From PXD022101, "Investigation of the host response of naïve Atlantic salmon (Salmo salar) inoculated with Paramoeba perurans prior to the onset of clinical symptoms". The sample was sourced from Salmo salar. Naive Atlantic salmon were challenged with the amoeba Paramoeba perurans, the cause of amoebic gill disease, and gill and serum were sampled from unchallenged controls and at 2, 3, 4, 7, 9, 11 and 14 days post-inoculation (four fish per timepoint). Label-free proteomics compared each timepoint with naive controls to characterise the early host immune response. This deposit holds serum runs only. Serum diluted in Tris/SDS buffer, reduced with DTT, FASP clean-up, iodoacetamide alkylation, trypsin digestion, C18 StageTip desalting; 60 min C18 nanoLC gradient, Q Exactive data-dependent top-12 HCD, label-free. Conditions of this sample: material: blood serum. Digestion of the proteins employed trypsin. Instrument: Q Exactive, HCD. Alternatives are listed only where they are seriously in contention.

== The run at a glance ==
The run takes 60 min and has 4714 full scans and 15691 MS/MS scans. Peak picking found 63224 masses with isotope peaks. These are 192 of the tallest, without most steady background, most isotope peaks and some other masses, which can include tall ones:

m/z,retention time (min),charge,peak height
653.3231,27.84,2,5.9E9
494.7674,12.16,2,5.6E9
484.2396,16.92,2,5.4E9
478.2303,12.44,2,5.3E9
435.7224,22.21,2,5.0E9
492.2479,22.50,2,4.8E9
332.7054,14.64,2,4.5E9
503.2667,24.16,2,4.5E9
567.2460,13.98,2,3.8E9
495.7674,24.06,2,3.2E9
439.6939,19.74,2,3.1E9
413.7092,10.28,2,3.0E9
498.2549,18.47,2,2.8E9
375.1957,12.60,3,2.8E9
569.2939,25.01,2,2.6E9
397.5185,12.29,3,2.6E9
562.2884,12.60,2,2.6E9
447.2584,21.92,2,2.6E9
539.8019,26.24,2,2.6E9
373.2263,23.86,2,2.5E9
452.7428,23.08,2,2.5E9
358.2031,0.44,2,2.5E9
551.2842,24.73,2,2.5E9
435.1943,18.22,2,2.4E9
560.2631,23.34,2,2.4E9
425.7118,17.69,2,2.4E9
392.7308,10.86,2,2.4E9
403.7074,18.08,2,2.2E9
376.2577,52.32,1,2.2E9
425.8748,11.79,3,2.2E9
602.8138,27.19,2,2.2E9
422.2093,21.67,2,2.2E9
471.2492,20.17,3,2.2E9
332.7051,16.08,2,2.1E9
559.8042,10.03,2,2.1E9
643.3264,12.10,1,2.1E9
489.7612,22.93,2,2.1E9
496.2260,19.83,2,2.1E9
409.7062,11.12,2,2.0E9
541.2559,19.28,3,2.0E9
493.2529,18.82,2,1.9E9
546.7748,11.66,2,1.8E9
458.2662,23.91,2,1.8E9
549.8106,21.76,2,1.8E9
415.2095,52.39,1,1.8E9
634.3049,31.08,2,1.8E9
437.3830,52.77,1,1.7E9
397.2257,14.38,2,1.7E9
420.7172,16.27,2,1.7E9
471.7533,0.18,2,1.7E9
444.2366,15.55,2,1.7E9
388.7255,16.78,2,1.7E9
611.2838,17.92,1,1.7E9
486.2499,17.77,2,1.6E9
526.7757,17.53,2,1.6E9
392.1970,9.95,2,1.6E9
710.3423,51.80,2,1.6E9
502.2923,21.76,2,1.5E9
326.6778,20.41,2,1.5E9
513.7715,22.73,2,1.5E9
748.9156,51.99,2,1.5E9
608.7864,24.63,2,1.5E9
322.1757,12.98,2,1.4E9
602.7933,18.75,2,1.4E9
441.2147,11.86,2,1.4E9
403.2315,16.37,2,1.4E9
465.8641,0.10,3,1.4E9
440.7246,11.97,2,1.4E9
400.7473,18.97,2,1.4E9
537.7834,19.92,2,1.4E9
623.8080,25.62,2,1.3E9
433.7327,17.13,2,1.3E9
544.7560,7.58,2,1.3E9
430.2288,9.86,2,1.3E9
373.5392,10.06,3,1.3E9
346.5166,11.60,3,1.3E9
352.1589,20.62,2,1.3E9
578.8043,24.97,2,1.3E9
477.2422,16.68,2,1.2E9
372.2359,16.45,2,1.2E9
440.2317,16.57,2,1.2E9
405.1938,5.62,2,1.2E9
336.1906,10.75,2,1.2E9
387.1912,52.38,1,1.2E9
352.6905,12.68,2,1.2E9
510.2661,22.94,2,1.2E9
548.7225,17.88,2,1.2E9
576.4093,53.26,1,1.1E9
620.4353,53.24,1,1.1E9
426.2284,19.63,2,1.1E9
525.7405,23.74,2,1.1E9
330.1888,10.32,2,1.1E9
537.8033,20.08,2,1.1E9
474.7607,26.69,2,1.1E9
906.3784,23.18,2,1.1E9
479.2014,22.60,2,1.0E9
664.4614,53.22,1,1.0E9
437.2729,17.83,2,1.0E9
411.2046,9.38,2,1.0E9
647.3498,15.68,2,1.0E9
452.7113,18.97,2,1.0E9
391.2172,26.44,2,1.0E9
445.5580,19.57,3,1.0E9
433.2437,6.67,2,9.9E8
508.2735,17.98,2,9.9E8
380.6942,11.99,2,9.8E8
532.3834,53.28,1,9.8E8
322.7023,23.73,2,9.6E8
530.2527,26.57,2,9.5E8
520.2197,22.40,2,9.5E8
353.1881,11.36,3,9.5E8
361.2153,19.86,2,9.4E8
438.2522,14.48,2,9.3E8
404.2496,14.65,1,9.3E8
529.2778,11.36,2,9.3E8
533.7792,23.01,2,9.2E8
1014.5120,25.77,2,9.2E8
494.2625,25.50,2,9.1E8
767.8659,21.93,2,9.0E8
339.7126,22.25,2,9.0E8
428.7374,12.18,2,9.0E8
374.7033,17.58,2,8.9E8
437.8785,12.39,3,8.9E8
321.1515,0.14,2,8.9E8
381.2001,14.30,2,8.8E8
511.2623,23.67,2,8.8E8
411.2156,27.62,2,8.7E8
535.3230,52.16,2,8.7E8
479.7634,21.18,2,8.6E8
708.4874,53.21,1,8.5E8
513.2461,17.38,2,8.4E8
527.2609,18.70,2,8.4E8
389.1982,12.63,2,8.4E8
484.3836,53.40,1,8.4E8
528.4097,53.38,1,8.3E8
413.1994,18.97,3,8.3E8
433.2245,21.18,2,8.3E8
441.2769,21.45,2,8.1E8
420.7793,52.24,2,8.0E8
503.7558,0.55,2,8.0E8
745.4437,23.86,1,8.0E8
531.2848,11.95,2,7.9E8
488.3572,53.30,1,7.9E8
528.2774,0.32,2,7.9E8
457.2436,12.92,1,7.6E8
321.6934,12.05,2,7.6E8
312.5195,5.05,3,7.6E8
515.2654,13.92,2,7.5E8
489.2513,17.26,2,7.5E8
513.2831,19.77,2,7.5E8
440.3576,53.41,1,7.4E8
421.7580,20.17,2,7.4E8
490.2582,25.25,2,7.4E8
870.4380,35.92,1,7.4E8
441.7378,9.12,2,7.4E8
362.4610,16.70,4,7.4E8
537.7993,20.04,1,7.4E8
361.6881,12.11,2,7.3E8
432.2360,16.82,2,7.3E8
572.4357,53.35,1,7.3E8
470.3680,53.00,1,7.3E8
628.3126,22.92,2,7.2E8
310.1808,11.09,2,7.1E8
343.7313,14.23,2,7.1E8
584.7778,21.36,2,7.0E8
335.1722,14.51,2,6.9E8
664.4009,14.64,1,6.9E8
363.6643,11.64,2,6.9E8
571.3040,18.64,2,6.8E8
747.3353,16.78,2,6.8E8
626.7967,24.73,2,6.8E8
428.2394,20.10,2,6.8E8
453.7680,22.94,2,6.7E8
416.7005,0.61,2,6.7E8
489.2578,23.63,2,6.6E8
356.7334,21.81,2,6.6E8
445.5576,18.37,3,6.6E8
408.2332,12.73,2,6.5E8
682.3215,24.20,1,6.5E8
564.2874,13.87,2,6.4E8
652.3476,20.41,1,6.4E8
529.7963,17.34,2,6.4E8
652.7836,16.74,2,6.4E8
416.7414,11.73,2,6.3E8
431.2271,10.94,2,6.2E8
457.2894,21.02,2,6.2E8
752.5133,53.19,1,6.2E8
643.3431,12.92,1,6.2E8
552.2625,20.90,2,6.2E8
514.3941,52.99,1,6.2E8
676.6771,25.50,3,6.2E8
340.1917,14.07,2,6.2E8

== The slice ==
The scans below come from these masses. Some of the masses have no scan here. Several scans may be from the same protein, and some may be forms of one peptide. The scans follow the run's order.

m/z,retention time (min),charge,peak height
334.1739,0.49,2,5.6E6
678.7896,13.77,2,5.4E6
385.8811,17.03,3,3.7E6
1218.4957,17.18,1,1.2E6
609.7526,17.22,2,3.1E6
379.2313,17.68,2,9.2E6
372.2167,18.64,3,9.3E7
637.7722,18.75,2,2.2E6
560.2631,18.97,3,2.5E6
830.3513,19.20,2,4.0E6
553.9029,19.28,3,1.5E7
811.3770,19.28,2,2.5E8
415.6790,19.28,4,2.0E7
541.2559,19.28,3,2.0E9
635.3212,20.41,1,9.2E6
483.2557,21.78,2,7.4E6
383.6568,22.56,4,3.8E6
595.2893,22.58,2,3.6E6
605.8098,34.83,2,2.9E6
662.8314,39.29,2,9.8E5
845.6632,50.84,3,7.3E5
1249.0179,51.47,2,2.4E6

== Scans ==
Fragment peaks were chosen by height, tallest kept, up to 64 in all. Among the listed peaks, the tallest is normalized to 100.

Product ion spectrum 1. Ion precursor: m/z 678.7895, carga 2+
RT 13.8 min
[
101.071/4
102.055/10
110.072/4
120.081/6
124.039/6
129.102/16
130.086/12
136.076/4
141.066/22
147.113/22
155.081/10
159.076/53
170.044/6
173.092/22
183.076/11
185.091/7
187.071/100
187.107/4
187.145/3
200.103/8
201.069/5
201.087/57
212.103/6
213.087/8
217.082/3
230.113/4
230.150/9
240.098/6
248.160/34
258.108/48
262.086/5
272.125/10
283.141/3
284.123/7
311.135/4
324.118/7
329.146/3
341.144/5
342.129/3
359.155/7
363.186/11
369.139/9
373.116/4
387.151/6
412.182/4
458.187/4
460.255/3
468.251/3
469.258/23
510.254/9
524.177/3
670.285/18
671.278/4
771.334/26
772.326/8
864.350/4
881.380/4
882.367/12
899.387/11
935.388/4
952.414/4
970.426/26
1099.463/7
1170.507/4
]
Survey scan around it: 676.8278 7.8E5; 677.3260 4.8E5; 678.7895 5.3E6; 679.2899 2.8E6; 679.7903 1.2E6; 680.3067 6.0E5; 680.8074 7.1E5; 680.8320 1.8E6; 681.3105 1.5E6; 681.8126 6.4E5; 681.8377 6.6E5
Fragment annotation: y1 147.11 | y2 248.16 | y3 363.19 | y4 510.25 | y5 670.29 | y6 771.33 | y7 899.39 | y8 970.43 | y9 1099.46 | y10 1170.51 | b2 187.07 | b3 258.11 | b4 387.15 | b5 458.19 | y1-H2O 129.10 | y1-NH3 130.09 | y2-H2O 230.15 | y7-H2O 881.38 | y7-NH3 882.37 | y8-H2O 952.41 | b3-H2O 240.10 | b4-H2O 369.14 | a2 159.08 | a3 230.11 | a4 359.16 | int(EA-CO) 173.09 | int(EA-H2O) 183.08 | int(AQ) 200.10 | int(EA) 201.09 | int(DT) 217.08 | int(TC[Carbamidomethyl]) 262.09 | int(AEA) 272.13 | int(EAQ-H2O) 311.14 | int(EAQ) 329.15 | int(TC[Carbamidomethyl]FD) 524.18 | imm(Q) 101.07 | imm(E) 102.06 | imm(F) 120.08
Best match: GEAEAQTC[Carbamidomethyl]FDTK - firm
Protein: Albumin 2 (alb2, Q03156) (or a close relative)

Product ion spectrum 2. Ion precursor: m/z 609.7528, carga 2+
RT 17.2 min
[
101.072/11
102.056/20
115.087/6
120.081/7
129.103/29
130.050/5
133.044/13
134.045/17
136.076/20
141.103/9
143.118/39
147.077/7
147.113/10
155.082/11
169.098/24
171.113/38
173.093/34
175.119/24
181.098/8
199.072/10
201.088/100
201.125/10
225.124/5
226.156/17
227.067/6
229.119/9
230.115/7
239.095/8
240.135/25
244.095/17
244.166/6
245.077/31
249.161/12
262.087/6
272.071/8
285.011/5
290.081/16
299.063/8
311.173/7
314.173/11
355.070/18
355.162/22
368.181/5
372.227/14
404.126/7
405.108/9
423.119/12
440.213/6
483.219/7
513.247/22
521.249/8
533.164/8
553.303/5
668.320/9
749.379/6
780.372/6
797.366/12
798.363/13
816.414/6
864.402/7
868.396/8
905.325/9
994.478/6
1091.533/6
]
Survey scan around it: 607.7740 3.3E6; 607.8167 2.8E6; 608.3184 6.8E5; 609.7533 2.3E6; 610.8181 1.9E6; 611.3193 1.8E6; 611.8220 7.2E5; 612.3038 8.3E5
Fragment annotation: y1 134.05 | y3 423.12 | y8 905.33 | b2 201.09 | b3 314.17 | b6 553.30 | b7 668.32 | y2-H2O 245.08 | y3-H2O 405.11 | y4-H2O 533.16 | a2 173.09 | int(PAA) 240.14 | int(PAAD) 355.16 | int(DQC[Carbamidomethyl]) 404.13 | int(PAADQ) 483.22 | imm(Q) 101.07 | imm(E) 102.06 | imm(C(cam)) 133.04
Best match: AELPAADQC[Carbamidomethyl]ED - firm
Protein: Albumin 2 (alb2, Q03156) (or a close relative)

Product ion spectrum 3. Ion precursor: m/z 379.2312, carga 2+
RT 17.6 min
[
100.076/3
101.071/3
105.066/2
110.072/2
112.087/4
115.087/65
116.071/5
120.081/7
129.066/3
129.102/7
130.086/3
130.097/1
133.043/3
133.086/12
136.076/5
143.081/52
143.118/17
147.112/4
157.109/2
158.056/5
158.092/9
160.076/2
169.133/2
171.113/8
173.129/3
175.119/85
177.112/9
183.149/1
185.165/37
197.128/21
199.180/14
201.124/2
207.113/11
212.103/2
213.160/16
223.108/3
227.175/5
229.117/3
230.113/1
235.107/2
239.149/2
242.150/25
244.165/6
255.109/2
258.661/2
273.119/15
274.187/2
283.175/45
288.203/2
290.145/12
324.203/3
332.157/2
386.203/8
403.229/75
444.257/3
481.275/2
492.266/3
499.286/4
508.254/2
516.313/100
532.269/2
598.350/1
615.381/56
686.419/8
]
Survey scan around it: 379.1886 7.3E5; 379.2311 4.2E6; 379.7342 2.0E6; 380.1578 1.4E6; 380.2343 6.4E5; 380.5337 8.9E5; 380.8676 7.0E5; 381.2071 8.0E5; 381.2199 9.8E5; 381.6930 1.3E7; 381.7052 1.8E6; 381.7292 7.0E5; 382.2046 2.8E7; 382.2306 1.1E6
Fragment annotation: y1 175.12 | y2 290.15 | y3 403.23 | y4 516.31 | y4++ 258.66 | y6 686.42 | b3 242.15 | y1-H2O 157.11 | y1-NH3 158.09 | y2-NH3 273.12 | y3-NH3 386.20 | y4-NH3 499.29 | int(IG-CO) 143.12 | int(IG) 171.11 | int(IL-CO) 199.18 | int(LD-CO) 201.12 | int(IL) 227.18 | int(LD) 229.12 | imm(R-NH3) 112.09
Best match: AIGILDR - tentative; else ALGLIDR - tentative
Mass alone cannot separate the I and L versions.
Protein: Interactor of HORMAD1 protein 1 (iho1, A0A1S3LA63)

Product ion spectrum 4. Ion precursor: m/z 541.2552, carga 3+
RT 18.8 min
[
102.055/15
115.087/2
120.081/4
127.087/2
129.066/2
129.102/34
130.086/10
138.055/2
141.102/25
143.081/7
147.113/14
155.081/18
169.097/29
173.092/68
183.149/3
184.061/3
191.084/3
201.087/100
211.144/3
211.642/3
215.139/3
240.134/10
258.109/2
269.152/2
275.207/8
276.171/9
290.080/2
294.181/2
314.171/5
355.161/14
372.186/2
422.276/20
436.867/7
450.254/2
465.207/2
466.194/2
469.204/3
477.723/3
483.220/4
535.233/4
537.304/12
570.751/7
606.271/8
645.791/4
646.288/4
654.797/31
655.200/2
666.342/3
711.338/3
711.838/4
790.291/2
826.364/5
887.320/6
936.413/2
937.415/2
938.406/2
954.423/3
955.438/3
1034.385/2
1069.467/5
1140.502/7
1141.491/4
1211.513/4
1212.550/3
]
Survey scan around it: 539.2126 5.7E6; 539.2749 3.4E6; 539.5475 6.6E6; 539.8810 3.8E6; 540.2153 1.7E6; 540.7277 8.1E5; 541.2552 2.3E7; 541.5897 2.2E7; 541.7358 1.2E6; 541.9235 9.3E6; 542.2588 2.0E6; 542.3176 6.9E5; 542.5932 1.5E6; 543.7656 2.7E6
Against scan 2, this peptide measures about 403.25 Da heavier. Shared peaks include scan 2's b2 and b3. Moved by the same mass: that scan's y1 to 537.30 (y4 here), y3 to 826.36 (y6 here).
Fragment annotation: y1 147.11 | y2 275.21 | y3 422.28 | y3++ 211.64 | y4 537.30 | y4++ 269.15 | y5 666.34 | y6 826.36 | y7 954.42 | y7++ 477.72 | y8 1069.47 | y8++ 535.23 | y9 1140.50 | y9++ 570.75 | y10++ 606.27 | y11++ 654.80 | y11+++ 436.87 | y12++ 711.34 | b2 201.09 | b3 314.17 | y1-H2O 129.10 | y1-NH3 130.09 | y7-H2O 936.41 | y7-NH3 937.42 | y7-NH3++ 469.20 | y11-H2O++ 645.79 | y11-NH3++ 646.29 | b9-H2O 938.41 | a2 173.09 | int(AA-CO) 115.09 | int(PA-CO) 141.10 | int(AA) 143.08 | int(PA) 169.10 | int(LP-CO) 183.15 | int(LP) 211.14 | int(PAA) 240.13 | int(AAD) 258.11 | int(FK) 276.17 | int(C[Carbamidomethyl]E) 290.08 | int(PAAD) 355.16 | int(PAADQ) 483.22 | imm(E) 102.06 | imm(F) 120.08 | y12++ isotope 711.84
Best match: AELPAADQC[Carbamidomethyl]EDFKK - firm
Protein: Albumin 2 (alb2, Q03156) (or a close relative)

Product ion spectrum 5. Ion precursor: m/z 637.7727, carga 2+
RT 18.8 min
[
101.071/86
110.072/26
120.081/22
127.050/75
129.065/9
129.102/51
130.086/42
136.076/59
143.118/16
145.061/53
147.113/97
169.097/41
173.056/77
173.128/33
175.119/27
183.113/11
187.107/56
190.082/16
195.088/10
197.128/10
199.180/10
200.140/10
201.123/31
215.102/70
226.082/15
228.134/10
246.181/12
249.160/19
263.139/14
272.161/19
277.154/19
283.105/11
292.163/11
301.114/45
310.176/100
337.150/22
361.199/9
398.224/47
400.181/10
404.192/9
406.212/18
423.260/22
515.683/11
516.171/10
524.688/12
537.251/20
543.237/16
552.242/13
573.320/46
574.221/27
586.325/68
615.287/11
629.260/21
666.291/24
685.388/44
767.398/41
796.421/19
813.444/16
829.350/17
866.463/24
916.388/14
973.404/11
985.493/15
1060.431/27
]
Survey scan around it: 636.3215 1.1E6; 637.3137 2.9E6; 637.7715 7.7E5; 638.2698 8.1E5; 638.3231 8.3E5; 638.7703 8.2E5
Fragment annotation: y1 147.11 | y2 246.18 | y3 406.21 | y4 537.25 | y5 666.29 | y6 829.35 | y7 916.39 | y8 973.40 | y9 1060.43 | b2 215.10 | y1-H2O 129.10 | y1-NH3 130.09 | a2 187.11 | p-NH3++ 629.26 | imm(Y) 136.08
Best match: VDSGSYEMC[Carbamidomethyl]VK - firm
Protein: Myosin binding protein H-like isoform X1 (LOC100194559, A0ABM3DQ81)

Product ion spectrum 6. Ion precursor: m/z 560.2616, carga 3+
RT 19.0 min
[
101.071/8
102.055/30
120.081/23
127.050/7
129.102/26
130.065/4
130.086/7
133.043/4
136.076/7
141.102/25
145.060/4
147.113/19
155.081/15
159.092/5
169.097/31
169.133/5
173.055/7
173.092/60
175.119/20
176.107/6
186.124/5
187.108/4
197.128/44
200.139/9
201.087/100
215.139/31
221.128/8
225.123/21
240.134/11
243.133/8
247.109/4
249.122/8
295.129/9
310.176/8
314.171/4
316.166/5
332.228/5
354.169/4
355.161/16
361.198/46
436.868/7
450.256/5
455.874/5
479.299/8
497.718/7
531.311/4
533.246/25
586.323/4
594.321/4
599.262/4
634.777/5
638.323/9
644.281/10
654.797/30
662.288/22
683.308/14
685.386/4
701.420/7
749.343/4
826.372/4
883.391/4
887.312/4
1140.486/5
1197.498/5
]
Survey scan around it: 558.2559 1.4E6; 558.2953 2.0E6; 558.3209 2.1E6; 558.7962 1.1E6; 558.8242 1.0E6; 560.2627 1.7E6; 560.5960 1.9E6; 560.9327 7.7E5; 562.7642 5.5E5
Against scan 4, the neutral mass is about 57.02 Da heavier. Recurring here: that scan's b2, b3 and y1. Moved by the same mass, divided by the ion's charge: that scan's y2 to 332.23, y3 to 479.30, y4 to 594.32, y6 to 883.39, y9++ to 599.26.
Fragment annotation: y1 147.11 | y2 332.23 | y3 479.30 | y4 594.32 | y6 883.39 | y9++ 599.26 | y10++ 634.78 | y11++ 683.31 | y11+++ 455.87 | b2 201.09 | b3 314.17 | y1-H2O 129.10 | y1-NH3 130.09 | y7-NH3++ 497.72 | a2 173.09 | int(PAA) 240.13 | int(PAAD) 355.16 | imm(Q) 101.07 | imm(E) 102.06 | imm(F) 120.08 | imm(C(cam)) 133.04
Best match: AELPAADQC[Carbamidomethyl]EDFK[Carbamidomethyl]K - fair
Protein: Albumin 2 (alb2, Q03156) (or a close relative), if the peptide is right

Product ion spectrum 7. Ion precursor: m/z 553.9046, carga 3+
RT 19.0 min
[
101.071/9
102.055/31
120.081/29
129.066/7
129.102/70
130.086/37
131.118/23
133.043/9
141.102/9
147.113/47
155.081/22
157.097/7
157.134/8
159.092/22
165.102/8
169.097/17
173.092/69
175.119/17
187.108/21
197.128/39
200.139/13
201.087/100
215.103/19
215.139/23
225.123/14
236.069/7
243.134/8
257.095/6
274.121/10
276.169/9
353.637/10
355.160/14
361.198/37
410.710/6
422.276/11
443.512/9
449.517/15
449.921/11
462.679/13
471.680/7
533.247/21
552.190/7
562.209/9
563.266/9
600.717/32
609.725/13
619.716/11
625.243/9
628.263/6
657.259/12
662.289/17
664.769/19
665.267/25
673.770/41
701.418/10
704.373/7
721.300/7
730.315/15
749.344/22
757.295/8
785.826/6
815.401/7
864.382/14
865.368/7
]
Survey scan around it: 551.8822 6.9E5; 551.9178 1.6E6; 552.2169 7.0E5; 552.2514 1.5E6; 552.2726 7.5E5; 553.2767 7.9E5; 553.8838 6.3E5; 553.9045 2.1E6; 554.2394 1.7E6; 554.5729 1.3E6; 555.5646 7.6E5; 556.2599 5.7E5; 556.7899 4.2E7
Fragment annotation: y1 147.11 | y3 422.28 | y10++ 625.24 | y11++ 673.77 | y11+++ 449.52 | y12++ 730.32 | b2 201.09 | b13++ 757.30 | y1-H2O 129.10 | y1-NH3 130.09 | y11-H2O++ 664.77 | y13-H2O++ 785.83 | a2 173.09 | imm(Q) 101.07 | imm(E) 102.06 | imm(F) 120.08 | imm(C(cam)) 133.04 | y11-H2O++ isotope 665.27
Best match: AELPAADQC[Carbamidomethyl]EDFKK + a calcium ion in place of two protons (+37.947 Da) (site open) - tentative
Protein: Albumin 2 (alb2, Q03156) (or a close relative), if the peptide is right

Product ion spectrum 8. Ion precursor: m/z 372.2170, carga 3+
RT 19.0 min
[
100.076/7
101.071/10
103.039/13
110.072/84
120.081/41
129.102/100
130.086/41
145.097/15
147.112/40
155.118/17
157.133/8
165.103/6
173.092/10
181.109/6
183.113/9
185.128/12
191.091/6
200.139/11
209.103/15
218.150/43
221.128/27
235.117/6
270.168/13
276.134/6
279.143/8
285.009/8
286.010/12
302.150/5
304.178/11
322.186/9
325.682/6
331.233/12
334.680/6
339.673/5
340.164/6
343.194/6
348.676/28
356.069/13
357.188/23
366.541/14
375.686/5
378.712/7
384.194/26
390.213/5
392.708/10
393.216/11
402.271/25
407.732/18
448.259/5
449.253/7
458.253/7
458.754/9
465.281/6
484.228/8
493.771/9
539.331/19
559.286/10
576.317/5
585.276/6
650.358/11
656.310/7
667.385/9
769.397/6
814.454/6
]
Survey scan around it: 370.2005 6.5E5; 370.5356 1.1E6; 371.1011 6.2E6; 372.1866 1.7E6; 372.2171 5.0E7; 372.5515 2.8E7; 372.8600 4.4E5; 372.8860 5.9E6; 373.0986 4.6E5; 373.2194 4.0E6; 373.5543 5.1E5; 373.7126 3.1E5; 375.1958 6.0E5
Fragment annotation: y1 147.11 | y2 218.15 | y3 331.23 | y4 402.27 | y5 539.33 | y5++ 270.17 | y6 667.39 | y7 814.45 | y7++ 407.73 | y8++ 458.25 | y9++ 493.77 | b2 200.14 | b4 448.26 | b5 576.32 | b6++ 357.19 | b7++ 392.71 | b8++ 449.25 | y1-H2O 129.10 | y1-NH3 130.09 | y6-NH3 650.36 | y6-NH3++ 325.68 | b2-NH3 183.11 | b5-NH3 559.29 | b6-NH3++ 348.68 | b7-NH3++ 384.19 | p-NH3+++ 366.54 | int(AT-CO) 145.10 | int(AI-CO) 157.13 | int(AT) 173.09 | int(HA-CO) 181.11 | int(AI) 185.13 | int(HA) 209.10 | int(FQ) 276.13 | int(HAI) 322.19 | int(FQHA) 484.23 | imm(Q) 101.07 | imm(H) 110.07 | imm(F) 120.08
Best match: KATFQHAIAK - firm
Protein: Albumin 2 (alb2, Q03156)

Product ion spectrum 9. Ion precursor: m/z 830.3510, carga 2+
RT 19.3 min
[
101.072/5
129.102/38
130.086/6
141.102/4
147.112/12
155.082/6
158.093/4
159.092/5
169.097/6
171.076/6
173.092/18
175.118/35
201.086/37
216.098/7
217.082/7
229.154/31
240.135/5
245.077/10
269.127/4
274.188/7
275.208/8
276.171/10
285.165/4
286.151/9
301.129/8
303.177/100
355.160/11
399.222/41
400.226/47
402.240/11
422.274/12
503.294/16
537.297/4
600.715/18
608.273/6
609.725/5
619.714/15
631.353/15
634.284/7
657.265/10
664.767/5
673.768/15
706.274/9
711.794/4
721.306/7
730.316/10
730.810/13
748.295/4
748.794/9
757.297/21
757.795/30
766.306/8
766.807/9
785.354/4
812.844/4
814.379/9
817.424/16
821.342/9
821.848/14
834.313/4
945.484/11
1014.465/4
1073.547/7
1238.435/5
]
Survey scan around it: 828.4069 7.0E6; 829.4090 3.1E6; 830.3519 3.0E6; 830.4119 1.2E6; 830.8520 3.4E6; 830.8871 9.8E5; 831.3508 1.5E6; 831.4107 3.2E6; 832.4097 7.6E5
Relative to scan 4, the neutral mass is about 37.94 Da heavier. The peaks in common include that scan's b2, y1, y2, y3 and y4. Shifted by that mass, divided by the ion's charge: that scan's y11++ to 673.77, y12++ to 730.32.
Fragment annotation: y1 147.11 | y2 275.21 | y3 422.27 | y4 537.30 | y11++ 673.77 | y12++ 730.32 | b2 201.09 | b7 706.27 | b11 1238.44 | b13++ 757.30 | y1-H2O 129.10 | y1-NH3 130.09 | y11-H2O++ 664.77 | y12-H2O++ 721.31 | b13-H2O++ 748.30 | b13-NH3++ 748.79 | a2 173.09 | p-H2O++ 821.34 | p-NH3++ 821.85 | int(PAA) 240.14 | imm(Q) 101.07 | b13++ isotope 757.80
Best match: AELPAADQC[Carbamidomethyl]EDFKK + a calcium ion in place of two protons (+37.947 Da) (site open) - good
Protein: Albumin 2 (alb2, Q03156) (or a close relative)

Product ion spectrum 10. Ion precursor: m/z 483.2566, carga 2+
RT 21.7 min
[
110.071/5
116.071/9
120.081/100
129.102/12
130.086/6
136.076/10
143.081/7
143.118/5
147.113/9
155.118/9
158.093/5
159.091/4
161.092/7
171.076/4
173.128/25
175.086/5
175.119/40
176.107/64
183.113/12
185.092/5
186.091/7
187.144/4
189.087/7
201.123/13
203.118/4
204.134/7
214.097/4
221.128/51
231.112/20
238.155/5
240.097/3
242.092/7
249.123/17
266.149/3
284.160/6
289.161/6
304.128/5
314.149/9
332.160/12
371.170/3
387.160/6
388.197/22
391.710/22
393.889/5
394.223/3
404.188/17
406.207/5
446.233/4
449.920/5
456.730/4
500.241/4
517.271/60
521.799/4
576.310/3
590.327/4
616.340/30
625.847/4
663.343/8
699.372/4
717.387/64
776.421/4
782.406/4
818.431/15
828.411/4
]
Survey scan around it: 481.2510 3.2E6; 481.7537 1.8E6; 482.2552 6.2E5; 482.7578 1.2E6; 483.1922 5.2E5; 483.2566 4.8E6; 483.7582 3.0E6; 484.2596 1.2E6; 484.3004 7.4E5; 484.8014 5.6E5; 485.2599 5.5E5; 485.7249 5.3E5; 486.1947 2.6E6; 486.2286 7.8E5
Fragment annotation: y1 175.12 | y3 404.19 | y4 517.27 | y5 616.34 | y6 717.39 | y7 818.43 | b2 249.12 | y1-NH3 158.09 | y3-NH3 387.16 | y4-NH3 500.24 | y6-H2O 699.37 | b2-H2O 231.11 | b3-H2O 332.16 | a2 221.13 | int(TV-CO) 173.13 | int(TV-H2O) 183.11 | int(TV) 201.12 | imm(F) 120.08
Best match: FTTVLNDR - firm
Protein: Myosin binding protein H-like isoform X1 (LOC100194559, A0ABM3DQ81)

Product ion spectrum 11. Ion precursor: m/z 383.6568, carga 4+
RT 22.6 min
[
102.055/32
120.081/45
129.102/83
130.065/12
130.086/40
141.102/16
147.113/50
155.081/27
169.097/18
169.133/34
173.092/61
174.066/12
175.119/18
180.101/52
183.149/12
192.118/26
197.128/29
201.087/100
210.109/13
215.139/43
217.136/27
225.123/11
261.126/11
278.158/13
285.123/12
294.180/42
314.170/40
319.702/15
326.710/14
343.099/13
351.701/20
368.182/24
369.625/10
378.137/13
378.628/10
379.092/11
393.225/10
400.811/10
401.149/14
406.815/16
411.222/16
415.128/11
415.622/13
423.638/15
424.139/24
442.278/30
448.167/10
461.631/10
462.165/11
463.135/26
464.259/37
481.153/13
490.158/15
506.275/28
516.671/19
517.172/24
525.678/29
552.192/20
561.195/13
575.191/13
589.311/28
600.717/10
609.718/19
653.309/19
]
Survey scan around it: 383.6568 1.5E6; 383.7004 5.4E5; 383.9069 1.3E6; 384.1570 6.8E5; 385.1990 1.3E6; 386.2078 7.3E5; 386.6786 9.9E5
Relative to scan 9, the neutral mass is about 128.09 Da lighter. The peaks in common include that scan's b2 and y1. Moved by the same mass, divided by the ion's charge: that scan's y3 to 294.18 (y2 here), y11++ to 609.72 (y10++ here).
Fragment annotation: y1 147.11 | y2 294.18 | y7++ 490.16 | y8++ 525.68 | y9++ 561.20 | y10++ 609.72 | b2 201.09 | b3 314.17 | b4 411.22 | y1-H2O 129.10 | y1-NH3 130.09 | y6-H2O++ 423.64 | y7-H2O++ 481.15 | y8-H2O++ 516.67 | y9-H2O++ 552.19 | y10-H2O++ 600.72 | a2 173.09 | int(PA-CO) 141.10 | int(PA) 169.10 | imm(E) 102.06 | imm(F) 120.08 | y8-H2O++ isotope 517.17
Best match: AELPAADQC[Carbamidomethyl]EDFK + a calcium ion in place of two protons (+37.947 Da) (site open) - good
Protein: Albumin 2 (alb2, Q03156) (or a close relative)

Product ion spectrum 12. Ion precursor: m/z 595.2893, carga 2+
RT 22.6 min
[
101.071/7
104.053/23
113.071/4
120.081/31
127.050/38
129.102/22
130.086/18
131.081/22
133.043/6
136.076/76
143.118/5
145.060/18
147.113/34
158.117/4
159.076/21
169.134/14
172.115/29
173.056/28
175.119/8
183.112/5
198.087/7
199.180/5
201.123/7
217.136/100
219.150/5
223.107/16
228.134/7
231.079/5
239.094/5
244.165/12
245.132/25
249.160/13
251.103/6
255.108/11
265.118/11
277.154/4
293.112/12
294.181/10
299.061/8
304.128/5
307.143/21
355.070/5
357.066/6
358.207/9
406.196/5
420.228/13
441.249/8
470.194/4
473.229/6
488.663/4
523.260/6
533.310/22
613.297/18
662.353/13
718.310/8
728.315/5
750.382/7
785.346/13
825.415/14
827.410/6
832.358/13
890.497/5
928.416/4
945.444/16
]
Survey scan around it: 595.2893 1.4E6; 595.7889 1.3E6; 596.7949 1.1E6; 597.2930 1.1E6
Fragment annotation: y1 147.11 | y2 244.17 | y3 358.21 | y4 473.23 | y6 718.31 | y8 945.44 | b2 245.13 | b7 832.36 | y1-H2O 129.10 | y1-NH3 130.09 | a2 217.14 | imm(M) 104.05
Best match: MILNNMDNPK - firm
Protein: Myosin binding protein H-like isoform X1 (LOC100194559, A0ABM3DQ81)

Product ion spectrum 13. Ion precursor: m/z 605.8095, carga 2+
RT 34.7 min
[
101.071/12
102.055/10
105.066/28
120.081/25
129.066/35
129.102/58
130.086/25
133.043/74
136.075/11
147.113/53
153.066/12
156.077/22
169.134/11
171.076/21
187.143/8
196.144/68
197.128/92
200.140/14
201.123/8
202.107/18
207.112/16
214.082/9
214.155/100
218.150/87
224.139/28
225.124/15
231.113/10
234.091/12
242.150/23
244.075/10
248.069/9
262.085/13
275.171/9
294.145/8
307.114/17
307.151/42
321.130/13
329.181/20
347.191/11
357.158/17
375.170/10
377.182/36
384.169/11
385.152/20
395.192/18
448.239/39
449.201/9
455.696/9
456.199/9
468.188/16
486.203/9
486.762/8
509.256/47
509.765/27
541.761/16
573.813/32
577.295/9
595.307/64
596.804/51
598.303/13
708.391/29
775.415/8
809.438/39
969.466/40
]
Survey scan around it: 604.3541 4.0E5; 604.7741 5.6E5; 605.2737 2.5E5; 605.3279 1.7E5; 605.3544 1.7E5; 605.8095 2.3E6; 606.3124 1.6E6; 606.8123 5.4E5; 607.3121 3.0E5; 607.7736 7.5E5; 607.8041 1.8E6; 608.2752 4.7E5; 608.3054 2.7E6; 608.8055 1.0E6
Fragment annotation: y1 147.11 | y2 218.15 | y3 347.19 | y4 448.24 | y5 595.31 | y6 708.39 | y7 809.44 | y8 969.47 | b2 242.15 | y1-H2O 129.10 | y1-NH3 130.09 | y2-H2O 200.14 | y2-NH3 201.12 | y3-H2O 329.18 | y5-H2O 577.30 | b2-H2O 224.14 | b2-NH3 225.12 | b3-H2O 384.17 | b3-NH3 385.15 | b4-NH3 486.20 | b5-H2O 598.30 | a1 101.07 | a2 214.16 | p-H2O++ 596.80 | int(C[Carbamidomethyl]T-CO) 234.09 | int(C[Carbamidomethyl]T-H2O) 244.08 | int(C[Carbamidomethyl]T) 262.09 | int(IC[Carbamidomethyl]T-H2O) 357.16 | int(IC[Carbamidomethyl]T) 375.17 | int(FTEA) 449.20 | imm(E) 102.06 | imm(F) 120.08 | imm(C(cam)) 133.04
Best match: QIC[Carbamidomethyl]TIFTEAK - firm
Protein: Albumin 2 (alb2, Q03156) (or a close relative)

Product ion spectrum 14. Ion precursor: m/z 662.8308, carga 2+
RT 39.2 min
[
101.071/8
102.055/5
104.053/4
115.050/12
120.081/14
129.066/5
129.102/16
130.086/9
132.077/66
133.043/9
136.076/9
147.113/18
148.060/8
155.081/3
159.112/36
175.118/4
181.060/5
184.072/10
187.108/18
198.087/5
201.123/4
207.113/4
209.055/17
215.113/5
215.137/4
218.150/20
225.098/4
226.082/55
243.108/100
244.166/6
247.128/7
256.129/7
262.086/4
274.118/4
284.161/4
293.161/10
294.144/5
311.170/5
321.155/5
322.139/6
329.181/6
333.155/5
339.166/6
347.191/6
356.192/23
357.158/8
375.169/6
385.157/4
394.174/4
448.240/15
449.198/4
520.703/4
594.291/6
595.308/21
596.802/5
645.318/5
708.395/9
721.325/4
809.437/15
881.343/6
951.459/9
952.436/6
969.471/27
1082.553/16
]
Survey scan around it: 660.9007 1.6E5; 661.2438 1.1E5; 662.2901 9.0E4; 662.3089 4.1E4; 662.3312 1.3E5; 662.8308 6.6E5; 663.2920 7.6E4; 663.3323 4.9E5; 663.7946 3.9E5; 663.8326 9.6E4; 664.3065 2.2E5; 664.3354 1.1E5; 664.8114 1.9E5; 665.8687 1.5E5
Relative to scan 13, this peptide measures about 114.04 Da heavier. Shared peaks include scan 13's y1, y2, y3, y4, y5, y6, y7 and y8. Shifted by that mass: that scan's b2 to 356.19 (b3 here).
Fragment annotation: y1 147.11 | y2 218.15 | y3 347.19 | y4 448.24 | y5 595.31 | y6 708.40 | y7 809.44 | y8 969.47 | y9 1082.55 | b2 243.11 | b3 356.19 | y1-H2O 129.10 | y1-NH3 130.09 | y2-NH3 201.12 | y3-H2O 329.18 | y8-H2O 951.46 | y8-NH3 952.44 | y10-H2O++ 596.80 | b2-H2O 225.10 | b2-NH3 226.08 | b3-NH3 339.17 | a2 215.11 | int(TI) 215.14 | int(C[Carbamidomethyl]T) 262.09 | int(IC[Carbamidomethyl]T-H2O) 357.16 | int(IC[Carbamidomethyl]T) 375.17 | imm(Q) 101.07 | imm(E) 102.06 | imm(F) 120.08 | imm(C(cam)) 133.04
Best match: NQIC[Carbamidomethyl]TIFTEAK - firm
Protein: Albumin 2 (alb2, Q03156) (or a close relative)

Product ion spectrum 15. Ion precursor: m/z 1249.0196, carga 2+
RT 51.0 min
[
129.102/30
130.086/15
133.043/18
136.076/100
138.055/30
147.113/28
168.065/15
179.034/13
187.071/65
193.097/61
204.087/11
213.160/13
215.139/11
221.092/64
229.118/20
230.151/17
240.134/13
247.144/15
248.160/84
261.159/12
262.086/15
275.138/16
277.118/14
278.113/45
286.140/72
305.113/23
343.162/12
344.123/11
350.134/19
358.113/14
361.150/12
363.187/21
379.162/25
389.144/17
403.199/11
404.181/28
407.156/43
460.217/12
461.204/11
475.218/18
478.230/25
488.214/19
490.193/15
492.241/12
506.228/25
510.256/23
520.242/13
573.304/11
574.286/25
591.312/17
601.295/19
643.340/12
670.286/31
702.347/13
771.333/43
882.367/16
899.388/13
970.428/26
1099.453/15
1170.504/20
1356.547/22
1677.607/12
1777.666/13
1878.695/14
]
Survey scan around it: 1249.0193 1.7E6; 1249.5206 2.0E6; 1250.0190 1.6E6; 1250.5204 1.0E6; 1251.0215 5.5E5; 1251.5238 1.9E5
Compared with scan 1, the neutral mass is about 1140.46 Da heavier. Recurring here: that scan's y2, y3, y4, y5, y6, y7, y8 and y10.
Fragment annotation: y1 147.11 | y2 248.16 | y3 363.19 | y4 510.26 | y5 670.29 | y6 771.33 | y7 899.39 | y8 970.43 | y10 1170.50 | y15 1777.67 | b2 221.09 | b3 278.11 | b4 407.16 | b5 506.23 | y1-H2O 129.10 | y1-NH3 130.09 | y2-H2O 230.15 | y4-H2O 492.24 | y7-NH3 882.37 | b4-H2O 389.14 | b5-H2O 488.21 | b6-H2O 601.30 | b7-H2O 702.35 | a2 193.10 | a4 379.16 | a5 478.23 | int(GE) 187.07 | int(VL) 213.16 | int(LT) 215.14 | int(EV) 229.12 | int(TC[Carbamidomethyl]) 262.09 | int(GEV) 286.14 | int(YGE) 350.13 | imm(C(cam)) 133.04 | imm(Y) 136.08
Best match: GYGEVLTTC[Carbamidomethyl]C[Carbamidomethyl]GEAEAQTC[Carbamidomethyl]FDTK - firm
Protein: Albumin 2 (alb2, Q03156) (or a close relative)

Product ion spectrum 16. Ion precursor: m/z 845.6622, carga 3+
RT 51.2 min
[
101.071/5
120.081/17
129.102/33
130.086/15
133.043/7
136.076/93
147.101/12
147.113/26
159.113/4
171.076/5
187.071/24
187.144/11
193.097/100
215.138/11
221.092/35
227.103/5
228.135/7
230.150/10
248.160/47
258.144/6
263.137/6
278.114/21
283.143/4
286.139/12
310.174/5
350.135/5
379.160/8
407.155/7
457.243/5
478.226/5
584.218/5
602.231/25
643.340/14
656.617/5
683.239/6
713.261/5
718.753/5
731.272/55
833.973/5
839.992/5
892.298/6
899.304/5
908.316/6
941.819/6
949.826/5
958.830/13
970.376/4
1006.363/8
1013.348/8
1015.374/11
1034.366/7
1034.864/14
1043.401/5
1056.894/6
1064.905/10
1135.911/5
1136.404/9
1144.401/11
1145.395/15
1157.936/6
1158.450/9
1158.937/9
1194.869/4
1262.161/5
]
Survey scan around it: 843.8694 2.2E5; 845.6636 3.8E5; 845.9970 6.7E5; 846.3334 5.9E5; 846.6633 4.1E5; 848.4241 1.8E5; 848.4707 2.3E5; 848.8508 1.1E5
Fragment annotation: y1 147.11 | y2 248.16 | y15++ 908.32 | y16++ 958.83 | y17++ 1015.37 | y18++ 1064.91 | y20++ 1157.94 | b2 221.09 | b3 278.11 | b4 407.16 | y1-H2O 129.10 | y1-NH3 130.09 | y2-H2O 230.15 | y15-H2O++ 899.30 | y16-H2O++ 949.83 | y17-H2O++ 1006.36 | a2 193.10 | a4 379.16 | p-NH3+++ 839.99 | int(GE) 187.07 | int(LT-CO) 187.14 | int(LT) 215.14 | int(GEV) 286.14 | int(YGE) 350.14 | imm(Q) 101.07 | imm(F) 120.08 | imm(C(cam)) 133.04 | imm(Y) 136.08
Best match: GYGEVLTTC[Carbamidomethyl]C[Carbamidomethyl]GEAEAQTC[Carbamidomethyl]FDTK with a calcium ion in place of two protons (+37.947 Da) (unlocalised) - tentative
Protein: Albumin 2 (alb2, Q03156) (or a close relative), if the peptide is right

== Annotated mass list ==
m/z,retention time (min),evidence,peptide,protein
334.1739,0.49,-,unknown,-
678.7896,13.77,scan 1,GEAEAQTC[Carbamidomethyl]FDTK,alb2 (or a close relative)
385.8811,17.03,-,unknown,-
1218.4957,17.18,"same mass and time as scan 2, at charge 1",AELPAADQC[Carbamidomethyl]ED,alb2 (or a close relative)
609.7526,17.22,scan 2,AELPAADQC[Carbamidomethyl]ED,alb2 (or a close relative)
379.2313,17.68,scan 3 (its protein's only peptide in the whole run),AIGILDR (I or L uncertain),iho1 (rests on one peptide)
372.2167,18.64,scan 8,KATFQHAIAK,alb2
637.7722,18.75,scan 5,VDSGSYEMC[Carbamidomethyl]VK,Myosin binding protein H-like isoform X1 (A0ABM3DQ81)
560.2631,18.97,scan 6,AELPAADQC[Carbamidomethyl]EDFK[Carbamidomethyl]K (uncertain),"alb2 (or a close relative), if the peptide is right"
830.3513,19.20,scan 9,"AELPAADQC[Carbamidomethyl]EDFKK, carrying a calcium ion in place of two protons (+37.947 Da) at an undetermined site",alb2 (or a close relative)
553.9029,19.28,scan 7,"AELPAADQC[Carbamidomethyl]EDFKK plus a calcium ion in place of two protons (+37.947 Da), site not determined (only a guess)","alb2 (or a close relative), if the peptide is right"
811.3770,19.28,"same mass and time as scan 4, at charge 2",AELPAADQC[Carbamidomethyl]EDFKK,alb2 (or a close relative)
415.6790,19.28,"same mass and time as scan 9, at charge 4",AELPAADQC[Carbamidomethyl]EDFKK + a calcium ion in place of two protons (+37.947 Da) (site open),alb2 (or a close relative)
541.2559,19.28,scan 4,AELPAADQC[Carbamidomethyl]EDFKK,alb2 (or a close relative)
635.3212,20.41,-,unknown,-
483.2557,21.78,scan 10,FTTVLNDR,Myosin binding protein H-like isoform X1 (A0ABM3DQ81)
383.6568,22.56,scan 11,AELPAADQC[Carbamidomethyl]EDFK with a calcium ion in place of two protons (+37.947 Da); the site is not settled,alb2 (or a close relative)
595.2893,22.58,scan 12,MILNNMDNPK,Myosin binding protein H-like isoform X1 (A0ABM3DQ81)
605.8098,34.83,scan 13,QIC[Carbamidomethyl]TIFTEAK,alb2 (or a close relative)
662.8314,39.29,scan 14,NQIC[Carbamidomethyl]TIFTEAK,alb2 (or a close relative)
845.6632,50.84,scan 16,"GYGEVLTTC[Carbamidomethyl]C[Carbamidomethyl]GEAEAQTC[Carbamidomethyl]FDTK, carrying a calcium ion in place of two protons (+37.947 Da) at an undetermined site (only a guess)","alb2 (or a close relative), if the peptide is right"
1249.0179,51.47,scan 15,GYGEVLTTC[Carbamidomethyl]C[Carbamidomethyl]GEAEAQTC[Carbamidomethyl]FDTK,alb2 (or a close relative)

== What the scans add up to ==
- Scans 1, 2, 4, 8, 9, 11, 13, 14 and 15: 8 peptides of Albumin 2 (alb2, Q03156). These scans cover residues 23-33, 134-147 and 178-209 of its 608 residues. 7 of the peptides could also come from a close relative. Scans 6, 7 and 16 may belong here too.
- Scans 5, 10 and 12: 3 peptides of Myosin binding protein H-like isoform X1 (LOC100194559, A0ABM3DQ81). These scans cover residues 280-290, 425-432 and 461-470 of its 529 residues.